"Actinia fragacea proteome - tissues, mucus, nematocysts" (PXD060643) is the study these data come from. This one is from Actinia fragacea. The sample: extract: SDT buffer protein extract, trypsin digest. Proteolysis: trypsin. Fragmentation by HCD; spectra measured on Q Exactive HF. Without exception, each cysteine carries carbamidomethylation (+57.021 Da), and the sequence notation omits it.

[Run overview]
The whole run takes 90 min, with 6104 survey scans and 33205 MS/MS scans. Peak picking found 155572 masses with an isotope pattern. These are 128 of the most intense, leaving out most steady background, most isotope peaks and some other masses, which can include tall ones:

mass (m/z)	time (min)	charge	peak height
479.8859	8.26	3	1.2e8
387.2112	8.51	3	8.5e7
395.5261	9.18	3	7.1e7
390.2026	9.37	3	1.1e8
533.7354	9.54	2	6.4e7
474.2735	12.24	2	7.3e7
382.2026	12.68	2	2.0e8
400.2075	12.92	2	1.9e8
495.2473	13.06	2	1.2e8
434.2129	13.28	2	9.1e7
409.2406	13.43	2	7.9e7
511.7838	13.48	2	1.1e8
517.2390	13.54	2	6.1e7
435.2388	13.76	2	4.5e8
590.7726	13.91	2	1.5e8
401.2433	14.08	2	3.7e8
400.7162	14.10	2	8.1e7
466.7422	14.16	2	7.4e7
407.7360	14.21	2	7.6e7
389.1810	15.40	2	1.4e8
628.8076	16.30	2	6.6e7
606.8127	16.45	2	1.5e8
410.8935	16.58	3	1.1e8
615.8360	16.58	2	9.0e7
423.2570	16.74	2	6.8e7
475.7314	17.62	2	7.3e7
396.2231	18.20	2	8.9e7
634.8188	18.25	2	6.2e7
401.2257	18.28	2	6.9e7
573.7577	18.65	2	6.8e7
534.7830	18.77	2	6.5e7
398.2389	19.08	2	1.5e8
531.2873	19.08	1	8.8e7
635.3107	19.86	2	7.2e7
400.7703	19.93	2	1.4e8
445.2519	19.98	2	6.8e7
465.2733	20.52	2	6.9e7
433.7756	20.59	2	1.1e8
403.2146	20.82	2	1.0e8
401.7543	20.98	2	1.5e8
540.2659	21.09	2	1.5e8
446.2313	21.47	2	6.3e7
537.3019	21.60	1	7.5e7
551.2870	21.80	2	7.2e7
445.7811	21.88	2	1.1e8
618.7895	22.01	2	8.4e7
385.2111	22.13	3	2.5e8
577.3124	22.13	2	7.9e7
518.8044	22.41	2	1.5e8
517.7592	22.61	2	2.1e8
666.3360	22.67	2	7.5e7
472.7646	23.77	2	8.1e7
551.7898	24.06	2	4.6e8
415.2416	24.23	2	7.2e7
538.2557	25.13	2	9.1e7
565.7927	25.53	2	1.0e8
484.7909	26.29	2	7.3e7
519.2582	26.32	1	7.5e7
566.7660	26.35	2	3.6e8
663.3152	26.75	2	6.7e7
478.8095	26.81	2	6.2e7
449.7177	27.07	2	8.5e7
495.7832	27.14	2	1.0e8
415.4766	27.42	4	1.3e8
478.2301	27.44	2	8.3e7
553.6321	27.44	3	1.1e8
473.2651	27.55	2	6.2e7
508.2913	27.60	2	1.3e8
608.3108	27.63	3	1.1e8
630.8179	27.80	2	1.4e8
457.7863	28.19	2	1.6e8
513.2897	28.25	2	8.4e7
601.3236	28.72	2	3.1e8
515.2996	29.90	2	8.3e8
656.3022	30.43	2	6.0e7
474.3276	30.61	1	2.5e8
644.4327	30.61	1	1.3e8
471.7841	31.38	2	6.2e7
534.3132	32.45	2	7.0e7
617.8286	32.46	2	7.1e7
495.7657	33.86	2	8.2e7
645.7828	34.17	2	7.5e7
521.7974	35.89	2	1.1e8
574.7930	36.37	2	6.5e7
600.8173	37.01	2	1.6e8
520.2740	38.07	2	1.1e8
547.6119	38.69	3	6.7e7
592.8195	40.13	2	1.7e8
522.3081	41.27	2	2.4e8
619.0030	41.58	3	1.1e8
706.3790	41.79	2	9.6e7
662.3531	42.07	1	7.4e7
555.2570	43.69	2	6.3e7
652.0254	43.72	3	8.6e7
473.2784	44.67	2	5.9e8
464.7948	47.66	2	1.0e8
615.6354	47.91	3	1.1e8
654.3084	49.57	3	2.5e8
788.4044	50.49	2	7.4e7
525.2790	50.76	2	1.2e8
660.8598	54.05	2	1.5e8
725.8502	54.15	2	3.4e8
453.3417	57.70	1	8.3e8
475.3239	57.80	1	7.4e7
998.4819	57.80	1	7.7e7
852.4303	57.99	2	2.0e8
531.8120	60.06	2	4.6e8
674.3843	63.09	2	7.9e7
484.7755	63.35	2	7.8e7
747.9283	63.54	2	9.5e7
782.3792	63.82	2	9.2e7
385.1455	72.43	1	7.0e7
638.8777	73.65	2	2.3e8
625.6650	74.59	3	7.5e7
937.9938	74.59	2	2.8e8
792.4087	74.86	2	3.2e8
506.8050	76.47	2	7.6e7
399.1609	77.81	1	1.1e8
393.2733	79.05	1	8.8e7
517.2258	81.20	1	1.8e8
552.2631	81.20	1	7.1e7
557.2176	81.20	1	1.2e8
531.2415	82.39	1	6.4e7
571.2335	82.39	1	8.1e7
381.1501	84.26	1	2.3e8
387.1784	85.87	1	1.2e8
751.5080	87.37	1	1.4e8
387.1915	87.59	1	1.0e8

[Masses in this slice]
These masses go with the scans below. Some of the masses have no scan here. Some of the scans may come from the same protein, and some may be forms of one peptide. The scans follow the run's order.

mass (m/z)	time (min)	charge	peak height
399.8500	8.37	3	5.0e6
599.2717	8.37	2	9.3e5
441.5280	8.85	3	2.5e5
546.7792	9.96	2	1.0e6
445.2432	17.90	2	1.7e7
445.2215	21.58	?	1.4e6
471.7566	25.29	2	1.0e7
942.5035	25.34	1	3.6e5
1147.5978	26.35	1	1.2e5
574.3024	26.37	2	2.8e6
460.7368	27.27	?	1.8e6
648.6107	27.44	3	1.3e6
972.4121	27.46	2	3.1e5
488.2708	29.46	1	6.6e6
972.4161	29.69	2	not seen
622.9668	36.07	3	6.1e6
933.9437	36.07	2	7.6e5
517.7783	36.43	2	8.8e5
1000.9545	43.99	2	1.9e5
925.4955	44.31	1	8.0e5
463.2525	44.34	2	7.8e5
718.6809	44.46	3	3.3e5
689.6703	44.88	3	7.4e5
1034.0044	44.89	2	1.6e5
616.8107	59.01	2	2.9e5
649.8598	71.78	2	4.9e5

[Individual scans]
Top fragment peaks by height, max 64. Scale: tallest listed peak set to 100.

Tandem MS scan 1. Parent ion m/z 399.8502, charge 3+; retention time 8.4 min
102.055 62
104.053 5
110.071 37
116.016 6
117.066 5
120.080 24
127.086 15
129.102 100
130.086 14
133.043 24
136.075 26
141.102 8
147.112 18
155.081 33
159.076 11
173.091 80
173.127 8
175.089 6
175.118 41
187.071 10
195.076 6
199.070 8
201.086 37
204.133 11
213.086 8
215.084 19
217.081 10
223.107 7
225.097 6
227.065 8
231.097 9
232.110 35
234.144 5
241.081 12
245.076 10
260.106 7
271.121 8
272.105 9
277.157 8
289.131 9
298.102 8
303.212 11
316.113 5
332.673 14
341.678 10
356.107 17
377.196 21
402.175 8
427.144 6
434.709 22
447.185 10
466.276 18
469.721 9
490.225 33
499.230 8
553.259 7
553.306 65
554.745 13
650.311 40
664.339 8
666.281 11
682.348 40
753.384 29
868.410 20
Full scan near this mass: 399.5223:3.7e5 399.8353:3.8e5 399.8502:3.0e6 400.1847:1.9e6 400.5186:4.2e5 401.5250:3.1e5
Shortlist:
- AEEDAESYKR (0.99)
Source protein: Tropomyosin-2-like (LOC116287308, A0A6P8H2K8, Actinia tenebrosa)
Peaks accounted for: 173.091: a2, 553.306: y4, 102.055: imm(E), 175.118: y1, 682.348: y5, 201.086: b2, 490.225: y8-18^2+, 753.384: y6, 136.075: imm(Y), 434.709: y7^2+, 377.196: y6^2+, 868.410: y7, 466.276: y3, 332.673: y5-18^2+, 554.745: y9-18^2+, 303.212: y2, 159.076: int DA-28, 245.076: int ED, 187.071: int DA, 217.081: int ES, 341.678: y5^2+, 277.157: y4^2+, 664.339: y5-18, 199.070: int ES-18, 227.065: int ED-18, 298.102: int EDA-18, 499.230: y8^2+, 427.144: b4-18, 316.113: int EDA

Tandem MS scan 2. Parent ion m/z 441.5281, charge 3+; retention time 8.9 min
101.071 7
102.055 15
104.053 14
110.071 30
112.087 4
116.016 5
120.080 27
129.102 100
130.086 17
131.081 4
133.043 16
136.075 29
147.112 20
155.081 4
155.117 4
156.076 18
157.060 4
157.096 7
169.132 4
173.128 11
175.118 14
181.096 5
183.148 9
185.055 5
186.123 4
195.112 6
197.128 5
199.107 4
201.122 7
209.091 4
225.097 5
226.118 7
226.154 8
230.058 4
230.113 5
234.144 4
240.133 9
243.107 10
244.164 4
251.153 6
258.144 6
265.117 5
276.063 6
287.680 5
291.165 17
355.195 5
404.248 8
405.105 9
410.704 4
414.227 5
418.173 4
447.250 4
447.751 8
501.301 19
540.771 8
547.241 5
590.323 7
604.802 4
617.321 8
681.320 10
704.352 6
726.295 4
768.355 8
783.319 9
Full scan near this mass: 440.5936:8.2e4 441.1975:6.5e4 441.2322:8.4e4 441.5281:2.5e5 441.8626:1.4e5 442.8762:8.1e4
Shortlist:
- CDECKEPIGSK (0.99)
Source protein: Testin-like (LOC116301241, A0A6P8IHD7, Actinia tenebrosa)
Peaks accounted for: 129.102: y1-18, 147.112: y1, 501.301: y5, 130.086: y1-17, 291.165: y3, 133.043: a1, 102.055: imm(E), 405.105: b3, 404.248: y4, 276.063: b2, 251.153: y5^2+, 234.144: y2

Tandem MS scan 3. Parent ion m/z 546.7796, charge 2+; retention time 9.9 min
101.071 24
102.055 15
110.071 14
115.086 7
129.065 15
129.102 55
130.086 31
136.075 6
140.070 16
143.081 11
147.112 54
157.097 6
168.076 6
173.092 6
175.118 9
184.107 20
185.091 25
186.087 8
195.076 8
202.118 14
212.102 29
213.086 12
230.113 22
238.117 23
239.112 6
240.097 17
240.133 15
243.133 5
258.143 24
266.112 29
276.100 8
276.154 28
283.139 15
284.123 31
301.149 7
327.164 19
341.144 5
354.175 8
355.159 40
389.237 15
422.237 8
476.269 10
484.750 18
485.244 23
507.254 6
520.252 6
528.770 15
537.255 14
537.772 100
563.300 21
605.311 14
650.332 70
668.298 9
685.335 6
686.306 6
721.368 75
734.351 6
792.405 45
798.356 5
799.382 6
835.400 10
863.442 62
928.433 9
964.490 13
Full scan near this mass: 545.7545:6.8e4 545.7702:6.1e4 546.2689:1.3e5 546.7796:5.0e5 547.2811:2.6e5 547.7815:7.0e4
Shortlist:
- QTAAASSSLEK (0.99)
Source protein: a variant or close relative of Actin, cytoplasmic-like (LOC116305986, A0A6P8IXP3, Actinia tenebrosa)
Peaks accounted for: 537.772: prec-18^2+, 721.368: y7, 650.332: y6, 863.442: y9, 129.102: y1-18, 147.112: y1, 792.405: y8, 355.159: b4-17, 130.086: y1-17, 284.123: b3-17, 212.102: b2-18, 276.154: y2, 101.071: a1, 258.143: y2-18, 230.113: b2, 563.300: y5, 102.055: imm(E), 283.139: b3-18, 389.237: y3, 202.118: a2, 964.490: y10, 213.086: b2-17, 143.081: int AA, 476.269: y4, 928.433: b10-18, 354.175: b4-18, 115.086: int AA-28, 301.149: b3, 173.092: int TA, 686.306: b8-18, 243.133: int LE

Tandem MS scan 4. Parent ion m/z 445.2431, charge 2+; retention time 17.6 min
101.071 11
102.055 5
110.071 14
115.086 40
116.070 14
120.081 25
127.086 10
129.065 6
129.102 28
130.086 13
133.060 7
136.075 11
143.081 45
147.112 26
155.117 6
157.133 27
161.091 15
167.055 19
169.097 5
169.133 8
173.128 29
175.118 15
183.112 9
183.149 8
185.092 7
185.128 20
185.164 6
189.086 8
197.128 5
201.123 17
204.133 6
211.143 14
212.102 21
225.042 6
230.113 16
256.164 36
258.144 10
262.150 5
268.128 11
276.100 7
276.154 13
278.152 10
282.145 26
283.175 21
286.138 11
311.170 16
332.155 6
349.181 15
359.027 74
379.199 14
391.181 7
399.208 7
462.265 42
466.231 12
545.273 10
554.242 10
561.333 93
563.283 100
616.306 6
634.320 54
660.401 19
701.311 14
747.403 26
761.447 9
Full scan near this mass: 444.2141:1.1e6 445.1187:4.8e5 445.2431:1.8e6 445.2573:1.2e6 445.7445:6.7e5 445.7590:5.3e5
Shortlist:
- AALAPSTMK (0.99)
Source protein: a variant or close relative of Actin, cytoplasmic-like (LOC116305986, A0A6P8IXP3, Actinia tenebrosa)
Peaks accounted for: 563.283: y5, 634.320: y6, 143.081: b2, 115.086: a2, 256.164: b3, 129.102: y1-18, 747.403: y7, 282.145: y5^2+, 147.112: y1, 379.199: y3, 130.086: y1-17, 466.231: y4, 268.128: int PST-18, 286.138: int PST, 545.273: y5-18, 278.152: y2, 616.306: y6-18

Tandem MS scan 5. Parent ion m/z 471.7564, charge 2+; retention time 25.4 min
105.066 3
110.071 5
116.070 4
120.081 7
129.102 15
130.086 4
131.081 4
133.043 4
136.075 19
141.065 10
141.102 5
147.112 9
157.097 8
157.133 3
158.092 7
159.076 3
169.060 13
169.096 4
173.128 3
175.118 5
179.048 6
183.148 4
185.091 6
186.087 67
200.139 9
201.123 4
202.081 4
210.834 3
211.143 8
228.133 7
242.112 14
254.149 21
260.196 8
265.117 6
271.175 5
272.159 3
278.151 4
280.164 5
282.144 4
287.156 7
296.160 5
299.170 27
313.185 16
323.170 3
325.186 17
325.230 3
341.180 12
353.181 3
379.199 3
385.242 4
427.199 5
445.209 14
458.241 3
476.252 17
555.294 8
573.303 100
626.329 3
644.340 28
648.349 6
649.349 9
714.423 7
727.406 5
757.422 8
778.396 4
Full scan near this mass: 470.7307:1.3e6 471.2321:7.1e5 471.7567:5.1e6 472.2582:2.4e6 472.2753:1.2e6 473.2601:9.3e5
Shortlist:
- ANLAPPTMK (0.99)
Source protein: a variant or close relative of Actin, cytoplasmic-like (LOC116305986, A0A6P8IXP3, Actinia tenebrosa)
Peaks accounted for: 573.303: y5, 186.087: b2, 644.340: y6, 299.170: b3, 476.252: y4, 129.102: y1-18, 169.060: b2-17, 147.112: y1, 200.139: int NL-28, 555.294: y5-18, 757.422: y7, 158.092: a2, 287.156: y5^2+, 228.133: int NL, 296.160: int PPT, 141.102: int AP-28, 271.175: a3, 427.199: int PPTM, 169.096: int AP, 130.086: y1-17, 278.151: y2, 282.144: b3-17, 626.329: y6-18, 379.199: y3, 458.241: y4-18, 353.181: b4-17

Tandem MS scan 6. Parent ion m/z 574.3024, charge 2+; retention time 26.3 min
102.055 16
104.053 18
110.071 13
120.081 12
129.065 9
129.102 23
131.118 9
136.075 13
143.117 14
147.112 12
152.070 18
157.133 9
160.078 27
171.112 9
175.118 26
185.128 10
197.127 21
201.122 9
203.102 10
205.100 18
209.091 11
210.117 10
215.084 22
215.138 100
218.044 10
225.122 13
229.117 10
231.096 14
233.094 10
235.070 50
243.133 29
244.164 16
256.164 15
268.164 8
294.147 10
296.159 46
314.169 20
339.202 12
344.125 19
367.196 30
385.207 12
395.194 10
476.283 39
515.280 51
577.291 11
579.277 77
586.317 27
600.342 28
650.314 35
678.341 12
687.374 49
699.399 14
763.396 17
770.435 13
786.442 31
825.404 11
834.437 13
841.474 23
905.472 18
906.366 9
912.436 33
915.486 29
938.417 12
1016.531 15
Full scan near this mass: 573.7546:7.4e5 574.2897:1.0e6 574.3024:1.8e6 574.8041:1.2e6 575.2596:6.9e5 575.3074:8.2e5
Shortlist:
- EIAALAPSTM(ox)K (0.99)
Source protein: a variant or close relative of Actin, cytoplasmic-like (LOC116305986, A0A6P8IXP3, Actinia tenebrosa)
Peaks accounted for: 215.138: a2, 579.277: y5, 515.280: y5-64, 296.159: b3-18, 650.314: y6, 367.196: b4-18, 243.133: b2, 586.317: y6-64, 841.474: y9-64, 129.102: y1-18, 314.169: b3, 905.472: y9, 104.053: imm(M), 763.396: y7, 102.055: a1, 256.164: int IAA, 699.399: y7-64, 834.437: y8, 225.122: b2-18, 770.435: y8-64, 147.112: y1, 385.207: b4, 294.147: y2, 395.194: y3

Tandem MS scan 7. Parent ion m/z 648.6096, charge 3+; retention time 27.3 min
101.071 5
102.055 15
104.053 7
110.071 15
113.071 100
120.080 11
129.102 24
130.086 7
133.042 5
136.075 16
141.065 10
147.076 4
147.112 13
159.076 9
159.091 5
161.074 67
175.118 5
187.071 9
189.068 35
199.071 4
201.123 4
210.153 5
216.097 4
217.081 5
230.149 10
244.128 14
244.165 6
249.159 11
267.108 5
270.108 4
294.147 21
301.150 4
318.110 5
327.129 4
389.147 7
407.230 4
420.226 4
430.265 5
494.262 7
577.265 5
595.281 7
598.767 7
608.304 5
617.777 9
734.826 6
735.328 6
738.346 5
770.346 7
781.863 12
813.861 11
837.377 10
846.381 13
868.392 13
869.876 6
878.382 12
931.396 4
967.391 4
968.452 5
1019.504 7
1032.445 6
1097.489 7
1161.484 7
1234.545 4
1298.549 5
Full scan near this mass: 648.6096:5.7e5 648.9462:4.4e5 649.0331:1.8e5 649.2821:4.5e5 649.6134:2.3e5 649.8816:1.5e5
Shortlist:
- GMESAGIHETCYNSIM(ox)K (0.99)
Source protein: a variant or close relative of Actin, cytoplasmic-like (LOC116305986, A0A6P8IXP3, Actinia tenebrosa)
Peaks accounted for: 161.074: a2, 189.068: b2, 129.102: y1-18, 294.147: y2, 136.075: imm(Y), 102.055: imm(E), 110.071: imm(H), 846.381: y15-64^2+, 147.112: y1, 878.382: y15^2+, 781.863: y14-64^2+, 813.861: y14^2+, 230.149: y2-64, 1161.484: y9, 130.086: y1-17, 770.346: y13^2+, 1097.489: y9-64, 494.262: y4, 104.053: imm(M), 735.328: y12^2+ isotope, 1032.445: y8, 734.826: y12^2+, 869.876: y15-17^2+, 1298.549: y10, 608.304: y5, 133.042: imm(C(cam)), 968.452: y8-64, 430.265: y4-64, 738.346: y13-64^2+, 318.110: b3, 1234.545: y10-64, 407.230: y3, 216.097: int SAG, 931.396: y7

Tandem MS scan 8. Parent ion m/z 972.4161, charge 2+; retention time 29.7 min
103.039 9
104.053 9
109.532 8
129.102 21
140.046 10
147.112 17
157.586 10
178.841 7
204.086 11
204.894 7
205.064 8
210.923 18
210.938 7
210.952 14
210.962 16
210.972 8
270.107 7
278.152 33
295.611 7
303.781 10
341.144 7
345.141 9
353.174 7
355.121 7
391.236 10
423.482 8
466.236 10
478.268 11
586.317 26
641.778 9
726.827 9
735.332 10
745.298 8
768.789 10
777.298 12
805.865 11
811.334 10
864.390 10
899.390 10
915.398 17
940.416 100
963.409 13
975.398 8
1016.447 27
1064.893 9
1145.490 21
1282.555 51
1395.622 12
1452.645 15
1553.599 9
Shortlist:
- GM(ox)ESAGIHETCYNSIMK (0.99)
Source protein: a variant or close relative of Actin, cytoplasmic-like (LOC116305986, A0A6P8IXP3, Actinia tenebrosa)
Peaks accounted for: 940.416: prec-64^2+, 1282.555: y10, 278.152: y2, 1016.447: y8, 1145.490: y9, 129.102: y1-18, 147.112: y1, 915.398: y7, 1452.645: y12, 963.409: prec-18^2+, 1395.622: y11, 777.298: b14^2+, 805.865: y14^2+, 478.268: y4, 768.789: b14-17^2+, 391.236: y3, 641.778: y10^2+, 1553.599: b14, 104.053: imm(M), 345.141: int ESAG, 726.827: y12^2+, 205.064: b2, 270.107: b3-64

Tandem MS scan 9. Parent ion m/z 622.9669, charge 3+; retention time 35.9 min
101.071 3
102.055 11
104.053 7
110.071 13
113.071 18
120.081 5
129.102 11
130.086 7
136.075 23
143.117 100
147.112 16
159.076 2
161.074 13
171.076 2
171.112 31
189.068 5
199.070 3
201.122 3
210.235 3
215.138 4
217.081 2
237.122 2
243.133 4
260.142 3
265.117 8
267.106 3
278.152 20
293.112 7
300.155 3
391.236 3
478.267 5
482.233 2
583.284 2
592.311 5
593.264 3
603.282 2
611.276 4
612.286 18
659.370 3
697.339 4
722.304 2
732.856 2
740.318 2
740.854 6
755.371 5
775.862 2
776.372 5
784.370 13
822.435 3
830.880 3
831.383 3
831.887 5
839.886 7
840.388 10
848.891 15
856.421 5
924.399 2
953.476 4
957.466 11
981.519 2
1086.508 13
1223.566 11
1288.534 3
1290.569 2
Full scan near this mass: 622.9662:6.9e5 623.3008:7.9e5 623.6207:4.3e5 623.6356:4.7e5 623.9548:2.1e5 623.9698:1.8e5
Shortlist:
- GLESSGIHETTYNSIMK (0.99)
Source protein: a variant or close relative of Actin, cytoplasmic-like (LOC116305986, A0A6P8IXP3, Actinia tenebrosa)
Peaks accounted for: 143.117: a2, 171.112: b2, 136.075: imm(Y), 278.152: y2, 612.286: y10^2+, 147.112: y1, 848.891: y15^2+, 1086.508: y9, 110.071: imm(H), 784.370: y14^2+, 129.102: y1-18, 1223.566: y10, 957.466: y8, 102.055: imm(E), 840.388: y15-18^2+ isotope, 265.117: int TY, 839.886: y15-18^2+, 130.086: y1-17, 104.053: imm(M), 740.854: y13^2+, 592.311: y5, 856.421: y7, 478.267: y4, 755.371: y6, 215.138: int LE-28, 697.339: y12^2+, 243.133: int LE, 201.122: int SI, 267.106: int HE, 260.142: y2-18, 391.236: y3, 199.070: int ES-18, 300.155: b3, 217.081: int ES, 237.122: int TY-28, 603.282: y10-18^2+, 775.862: y14-17^2+

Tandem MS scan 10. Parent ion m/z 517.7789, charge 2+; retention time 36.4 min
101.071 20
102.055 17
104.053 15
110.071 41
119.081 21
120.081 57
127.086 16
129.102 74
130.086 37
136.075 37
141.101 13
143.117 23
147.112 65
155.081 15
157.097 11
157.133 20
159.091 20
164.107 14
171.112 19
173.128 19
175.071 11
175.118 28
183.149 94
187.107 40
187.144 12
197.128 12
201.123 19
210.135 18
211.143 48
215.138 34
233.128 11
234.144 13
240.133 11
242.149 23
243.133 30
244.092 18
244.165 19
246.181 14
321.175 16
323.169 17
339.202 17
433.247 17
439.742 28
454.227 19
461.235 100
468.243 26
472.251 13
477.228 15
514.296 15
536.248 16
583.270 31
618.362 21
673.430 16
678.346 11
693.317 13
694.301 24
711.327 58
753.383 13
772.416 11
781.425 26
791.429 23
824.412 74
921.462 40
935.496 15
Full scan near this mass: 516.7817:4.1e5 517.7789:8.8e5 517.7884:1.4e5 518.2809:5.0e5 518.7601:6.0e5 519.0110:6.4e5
Shortlist:
- LPLQDFSSK (0.99)
Source protein: Testin-like (LOC116301241, A0A6P8IHD7, Actinia tenebrosa)
Peaks accounted for: 461.235: y8^2+, 183.149: a2, 129.102: y1-18, 824.412: y7, 147.112: y1, 711.327: y6, 120.081: imm(F), 211.143: b2, 921.462: y8, 130.086: y1-17, 583.270: y5, 468.243: y4, 694.301: y6-17, 242.149: int LQ, 101.071: imm(Q), 454.227: int PLQD, 244.092: int QD, 339.202: int PLQ, 321.175: y3, 693.317: y6-18, 234.144: y2, 175.071: int SS

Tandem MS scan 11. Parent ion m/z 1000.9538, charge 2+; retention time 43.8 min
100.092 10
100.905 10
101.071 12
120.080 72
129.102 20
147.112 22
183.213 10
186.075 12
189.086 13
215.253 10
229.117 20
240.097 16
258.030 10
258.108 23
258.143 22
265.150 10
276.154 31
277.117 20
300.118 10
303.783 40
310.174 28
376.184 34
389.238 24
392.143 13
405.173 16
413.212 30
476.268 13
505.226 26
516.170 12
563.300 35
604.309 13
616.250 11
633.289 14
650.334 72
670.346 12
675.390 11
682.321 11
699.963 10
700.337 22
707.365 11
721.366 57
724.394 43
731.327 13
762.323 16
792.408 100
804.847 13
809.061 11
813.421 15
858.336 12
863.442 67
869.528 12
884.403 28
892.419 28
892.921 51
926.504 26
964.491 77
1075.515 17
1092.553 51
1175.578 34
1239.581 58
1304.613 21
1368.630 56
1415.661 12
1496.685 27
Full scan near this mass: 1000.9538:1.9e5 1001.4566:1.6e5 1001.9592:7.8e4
Relative to scan 3, this peptide measures about 908.35 Da heavier. Recurring here: that scan's y3, y4, y5, y6, y7, y8, y9 and y10.
Shortlist:
- LDFEQEM(ox)QTAAASSSLEK (0.99)
Source protein: a variant or close relative of Actin, cytoplasmic-like (LOC116305986, A0A6P8IXP3, Actinia tenebrosa)
Peaks accounted for: 792.408: y8, 964.491: y10, 120.080: imm(F), 650.334: y6, 863.442: y9, 1239.581: y12, 721.366: y7, 1368.630: y13, 1092.553: y11, 563.300: y5, 1175.578: y12-64, 376.184: b3, 276.154: y2, 1496.685: y14, 505.226: b4, 389.238: y3, 258.108: int EQ, 258.143: y2-18, 147.112: y1, 229.117: b2, 277.117: int FE, 129.102: y1-18, 1075.515: y11-17, 405.173: int FEQ, 240.097: int EQ-18, 762.323: b6, 633.289: b5, 804.847: y15-17^2+, 392.143: int DFE, 476.268: y4, 101.071: imm(Q)

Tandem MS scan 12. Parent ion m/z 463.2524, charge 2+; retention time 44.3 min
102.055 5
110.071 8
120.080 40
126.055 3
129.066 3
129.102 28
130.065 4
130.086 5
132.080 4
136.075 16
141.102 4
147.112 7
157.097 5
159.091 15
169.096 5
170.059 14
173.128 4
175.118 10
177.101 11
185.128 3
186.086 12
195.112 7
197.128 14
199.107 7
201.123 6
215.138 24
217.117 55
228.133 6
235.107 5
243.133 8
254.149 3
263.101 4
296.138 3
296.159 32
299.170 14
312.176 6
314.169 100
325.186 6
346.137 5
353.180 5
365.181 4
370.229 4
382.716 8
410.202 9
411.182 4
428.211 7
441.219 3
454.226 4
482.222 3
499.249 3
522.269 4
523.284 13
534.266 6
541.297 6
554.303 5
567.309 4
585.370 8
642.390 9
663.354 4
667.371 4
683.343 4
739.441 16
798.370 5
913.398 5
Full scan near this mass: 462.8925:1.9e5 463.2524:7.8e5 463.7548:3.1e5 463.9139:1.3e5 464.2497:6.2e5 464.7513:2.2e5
Shortlist:
- EIANLAPPT (0.98)
Source protein: a variant or close relative of Actin, cytoplasmic-like (LOC116305986, A0A6P8IXP3, Actinia tenebrosa)
Peaks accounted for: 314.169: b3, 217.117: y2, 296.159: b3-18, 215.138: a2, 299.170: int IAN, 523.284: b5-18, 186.086: int AN, 410.202: b4-18, 243.133: b2, 195.112: int PP, 428.211: b4, 199.107: y2-18, 541.297: b5, 228.133: int NL, 169.096: int AP, 102.055: a1, 411.182: b4-17, 141.102: int AP-28, 185.128: int IA

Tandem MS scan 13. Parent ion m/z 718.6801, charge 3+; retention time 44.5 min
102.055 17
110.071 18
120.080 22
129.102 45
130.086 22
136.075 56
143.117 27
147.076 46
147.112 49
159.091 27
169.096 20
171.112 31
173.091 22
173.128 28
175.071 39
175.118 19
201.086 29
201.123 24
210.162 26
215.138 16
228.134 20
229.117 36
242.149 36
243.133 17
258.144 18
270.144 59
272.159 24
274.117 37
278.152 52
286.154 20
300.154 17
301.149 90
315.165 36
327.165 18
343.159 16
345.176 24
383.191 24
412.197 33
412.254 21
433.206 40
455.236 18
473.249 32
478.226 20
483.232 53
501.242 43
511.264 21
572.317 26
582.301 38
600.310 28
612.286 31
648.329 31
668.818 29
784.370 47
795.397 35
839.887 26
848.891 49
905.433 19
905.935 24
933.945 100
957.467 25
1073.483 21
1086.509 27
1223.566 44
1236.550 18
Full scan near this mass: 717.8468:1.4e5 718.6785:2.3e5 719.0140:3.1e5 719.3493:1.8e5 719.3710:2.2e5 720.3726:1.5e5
Relative to scan 9, this peptide measures about 287.14 Da heavier. The peaks in common include that scan's y1, y2, y8, y9, y10, y10^2+, y14^2+ and y15^2+.
Shortlist:
- SSLGLESSGIHETTYNSIMK (0.99)
Source protein: a variant or close relative of Actin, cytoplasmic-like (LOC116305986, A0A6P8IXP3, Actinia tenebrosa)
Peaks accounted for: 933.945: y17^2+, 270.144: b3-18, 136.075: imm(Y), 278.152: y2, 147.112: y1, 848.891: y15^2+, 784.370: y14^2+, 147.076: a2, 129.102: y1-18, 1223.566: y10, 175.071: b2, 315.165: int NSI, 612.286: y10^2+, 1086.509: y9, 839.887: y15-18^2+, 957.467: y8, 345.176: b4, 905.935: y16^2+ isotope, 130.086: y1-17, 478.226: int YNSI, 905.433: y16^2+, 327.165: b4-18, 258.144: int SLG, 110.071: imm(H), 102.055: imm(E), 300.154: int GLE

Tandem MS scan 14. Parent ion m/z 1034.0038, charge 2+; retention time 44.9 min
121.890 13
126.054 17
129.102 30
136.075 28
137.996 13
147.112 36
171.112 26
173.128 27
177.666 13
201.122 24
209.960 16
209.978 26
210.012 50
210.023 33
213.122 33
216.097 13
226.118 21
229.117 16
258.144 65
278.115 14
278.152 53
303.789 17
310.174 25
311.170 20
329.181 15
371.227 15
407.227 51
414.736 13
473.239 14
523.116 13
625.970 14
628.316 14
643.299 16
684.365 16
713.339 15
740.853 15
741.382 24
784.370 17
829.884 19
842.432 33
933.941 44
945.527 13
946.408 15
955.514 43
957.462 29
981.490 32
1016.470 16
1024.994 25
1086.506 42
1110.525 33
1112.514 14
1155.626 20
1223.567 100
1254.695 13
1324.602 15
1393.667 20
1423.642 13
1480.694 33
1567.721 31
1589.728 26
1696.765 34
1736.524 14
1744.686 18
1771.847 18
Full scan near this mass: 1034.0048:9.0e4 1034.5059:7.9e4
Relative to scan 13, the neutral mass is about 87.03 Da lighter. The peaks in common include that scan's y1, y2, y8, y9, y10, y14^2+ and y17^2+. Moved by the same mass: that scan's b4 to 258.144 (b3 here).
Shortlist:
- SLGLESSGIHETTYNSIMK (0.99)
Source protein: a variant or close relative of Actin, cytoplasmic-like (LOC116305986, A0A6P8IXP3, Actinia tenebrosa)
Peaks accounted for: 1223.567: y10, 258.144: b3, 278.152: y2, 933.941: y17^2+, 1086.506: y9, 147.112: y1, 1696.765: y15, 1110.525: b11, 1480.694: y13, 981.490: b10, 1567.721: y14, 129.102: y1-18, 957.462: y8, 136.075: imm(Y), 173.128: a2, 171.112: int LG, 1589.728: b15, 1024.994: prec-18^2+, 201.122: b2, 1393.667: y12, 829.884: b16-18^2+, 1771.847: b17-18, 784.370: y14^2+, 740.853: y13^2+, 713.339: b8-18, 371.227: b4

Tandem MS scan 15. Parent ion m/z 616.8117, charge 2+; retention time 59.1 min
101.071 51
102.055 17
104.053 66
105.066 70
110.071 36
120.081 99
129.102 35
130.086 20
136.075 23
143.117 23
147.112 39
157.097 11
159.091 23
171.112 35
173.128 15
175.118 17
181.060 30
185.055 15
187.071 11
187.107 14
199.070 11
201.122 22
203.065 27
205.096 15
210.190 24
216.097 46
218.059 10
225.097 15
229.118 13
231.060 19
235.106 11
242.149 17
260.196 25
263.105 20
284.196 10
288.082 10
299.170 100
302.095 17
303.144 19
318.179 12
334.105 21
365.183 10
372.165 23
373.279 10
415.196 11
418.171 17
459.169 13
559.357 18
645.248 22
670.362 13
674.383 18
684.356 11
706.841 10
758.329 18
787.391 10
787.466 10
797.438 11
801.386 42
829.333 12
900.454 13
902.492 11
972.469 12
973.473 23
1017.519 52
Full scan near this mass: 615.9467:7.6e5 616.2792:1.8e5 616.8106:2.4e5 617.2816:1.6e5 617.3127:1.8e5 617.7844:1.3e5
Shortlist:
- SQDDIDWLIK (0.99)
Source protein: Nicastrin (LOC116299907, A0A6P8I7D1, Actinia tenebrosa)
Peaks accounted for: 1017.519: y8, 101.071: imm(Q), 216.097: b2, 147.112: y1, 129.102: y1-18, 260.196: y2, 159.091: imm(W), 130.086: y1-17, 559.357: y4, 674.383: y5, 902.492: y7, 199.070: b2-17, 787.466: y6, 373.279: y3

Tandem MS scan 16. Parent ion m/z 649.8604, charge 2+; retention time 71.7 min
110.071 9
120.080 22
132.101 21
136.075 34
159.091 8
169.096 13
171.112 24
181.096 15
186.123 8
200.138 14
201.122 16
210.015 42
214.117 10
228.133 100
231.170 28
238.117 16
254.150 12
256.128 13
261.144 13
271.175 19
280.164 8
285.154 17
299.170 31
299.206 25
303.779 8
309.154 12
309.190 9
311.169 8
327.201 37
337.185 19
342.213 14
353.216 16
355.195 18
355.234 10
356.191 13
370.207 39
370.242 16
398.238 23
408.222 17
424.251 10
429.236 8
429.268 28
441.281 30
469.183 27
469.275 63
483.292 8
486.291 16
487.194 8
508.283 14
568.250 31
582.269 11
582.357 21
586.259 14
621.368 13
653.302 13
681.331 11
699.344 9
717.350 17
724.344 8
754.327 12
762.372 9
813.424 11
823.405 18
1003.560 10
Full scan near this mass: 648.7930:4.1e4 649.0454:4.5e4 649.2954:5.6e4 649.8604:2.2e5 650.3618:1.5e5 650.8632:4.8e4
Shortlist:
- GGIVAAICAGPTVL (0.99)
Source protein: Protein/nucleic acid deglycase DJ-1-like (LOC116308103, A0A6P8J3W3, Actinia tenebrosa)
Peaks accounted for: 228.133: b3, 469.275: b6, 327.201: b4, 441.281: a6, 231.170: y2, 429.268: y4, 299.206: a4, 398.238: b5, 132.101: y1, 582.357: b7, 355.195: int GPTV, 717.350: y7, 370.242: a5, 238.117: int GPT-18, 486.291: y5, 200.138: a3, 256.128: int GPT, 813.424: b9, 355.234: int IVAA, 309.190: b4-18, 699.344: y7-18

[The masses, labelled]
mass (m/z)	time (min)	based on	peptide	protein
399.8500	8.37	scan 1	AEEDAESYKR	Tropomyosin-2-like (A0A6P8H2K8)
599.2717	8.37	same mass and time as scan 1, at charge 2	AEEDAESYKR	Tropomyosin-2-like (A0A6P8H2K8)
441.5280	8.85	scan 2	CDECKEPIGSK	Testin-like (A0A6P8IHD7)
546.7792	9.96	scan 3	QTAAASSSLEK	a variant or close relative of Actin, cytoplasmic-like (A0A6P8IXP3)
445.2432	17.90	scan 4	AALAPSTMK	a variant or close relative of Actin, cytoplasmic-like (A0A6P8IXP3)
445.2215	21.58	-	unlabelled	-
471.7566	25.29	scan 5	ANLAPPTMK	a variant or close relative of Actin, cytoplasmic-like (A0A6P8IXP3)
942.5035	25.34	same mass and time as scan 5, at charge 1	ANLAPPTMK	a variant or close relative of Actin, cytoplasmic-like (A0A6P8IXP3)
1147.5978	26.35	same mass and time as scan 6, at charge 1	EIAALAPSTM(ox)K	a variant or close relative of Actin, cytoplasmic-like (A0A6P8IXP3)
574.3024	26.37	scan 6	EIAALAPSTM(ox)K	a variant or close relative of Actin, cytoplasmic-like (A0A6P8IXP3)
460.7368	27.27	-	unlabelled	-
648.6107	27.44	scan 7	GMESAGIHETCYNSIM(ox)K	a variant or close relative of Actin, cytoplasmic-like (A0A6P8IXP3)
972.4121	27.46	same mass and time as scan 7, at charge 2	GMESAGIHETCYNSIM(ox)K	a variant or close relative of Actin, cytoplasmic-like (A0A6P8IXP3)
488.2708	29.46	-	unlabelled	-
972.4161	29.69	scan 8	GM(ox)ESAGIHETCYNSIMK	a variant or close relative of Actin, cytoplasmic-like (A0A6P8IXP3)
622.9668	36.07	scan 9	GLESSGIHETTYNSIMK	a variant or close relative of Actin, cytoplasmic-like (A0A6P8IXP3)
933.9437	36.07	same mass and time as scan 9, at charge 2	GLESSGIHETTYNSIMK	a variant or close relative of Actin, cytoplasmic-like (A0A6P8IXP3)
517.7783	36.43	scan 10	LPLQDFSSK	Testin-like (A0A6P8IHD7)
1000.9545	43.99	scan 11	LDFEQEM(ox)QTAAASSSLEK	a variant or close relative of Actin, cytoplasmic-like (A0A6P8IXP3)
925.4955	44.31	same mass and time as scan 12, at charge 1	EIANLAPPT	a variant or close relative of Actin, cytoplasmic-like (A0A6P8IXP3)
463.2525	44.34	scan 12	EIANLAPPT	a variant or close relative of Actin, cytoplasmic-like (A0A6P8IXP3)
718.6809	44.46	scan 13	SSLGLESSGIHETTYNSIMK	a variant or close relative of Actin, cytoplasmic-like (A0A6P8IXP3)
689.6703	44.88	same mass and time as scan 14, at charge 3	SLGLESSGIHETTYNSIMK	a variant or close relative of Actin, cytoplasmic-like (A0A6P8IXP3)
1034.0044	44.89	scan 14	SLGLESSGIHETTYNSIMK	a variant or close relative of Actin, cytoplasmic-like (A0A6P8IXP3)
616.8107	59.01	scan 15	SQDDIDWLIK	Nicastrin (A0A6P8I7D1)
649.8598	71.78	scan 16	GGIVAAICAGPTVL	Protein/nucleic acid deglycase DJ-1-like (A0A6P8J3W3)

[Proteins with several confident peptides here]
- Scans 2 and 10: 2 peptides of Testin-like (LOC116301241, A0A6P8IHD7, Actinia tenebrosa). These scans cover residues 145-153 and 407-417 of its 553 residues.
- Scans 3, 4, 5, 6, 7, 8, 9, 11, 12, 13 and 14: 10 peptides of Actin, cytoplasmic-like (LOC116305986, A0A6P8IXP3, Actinia tenebrosa) or of its close relatives.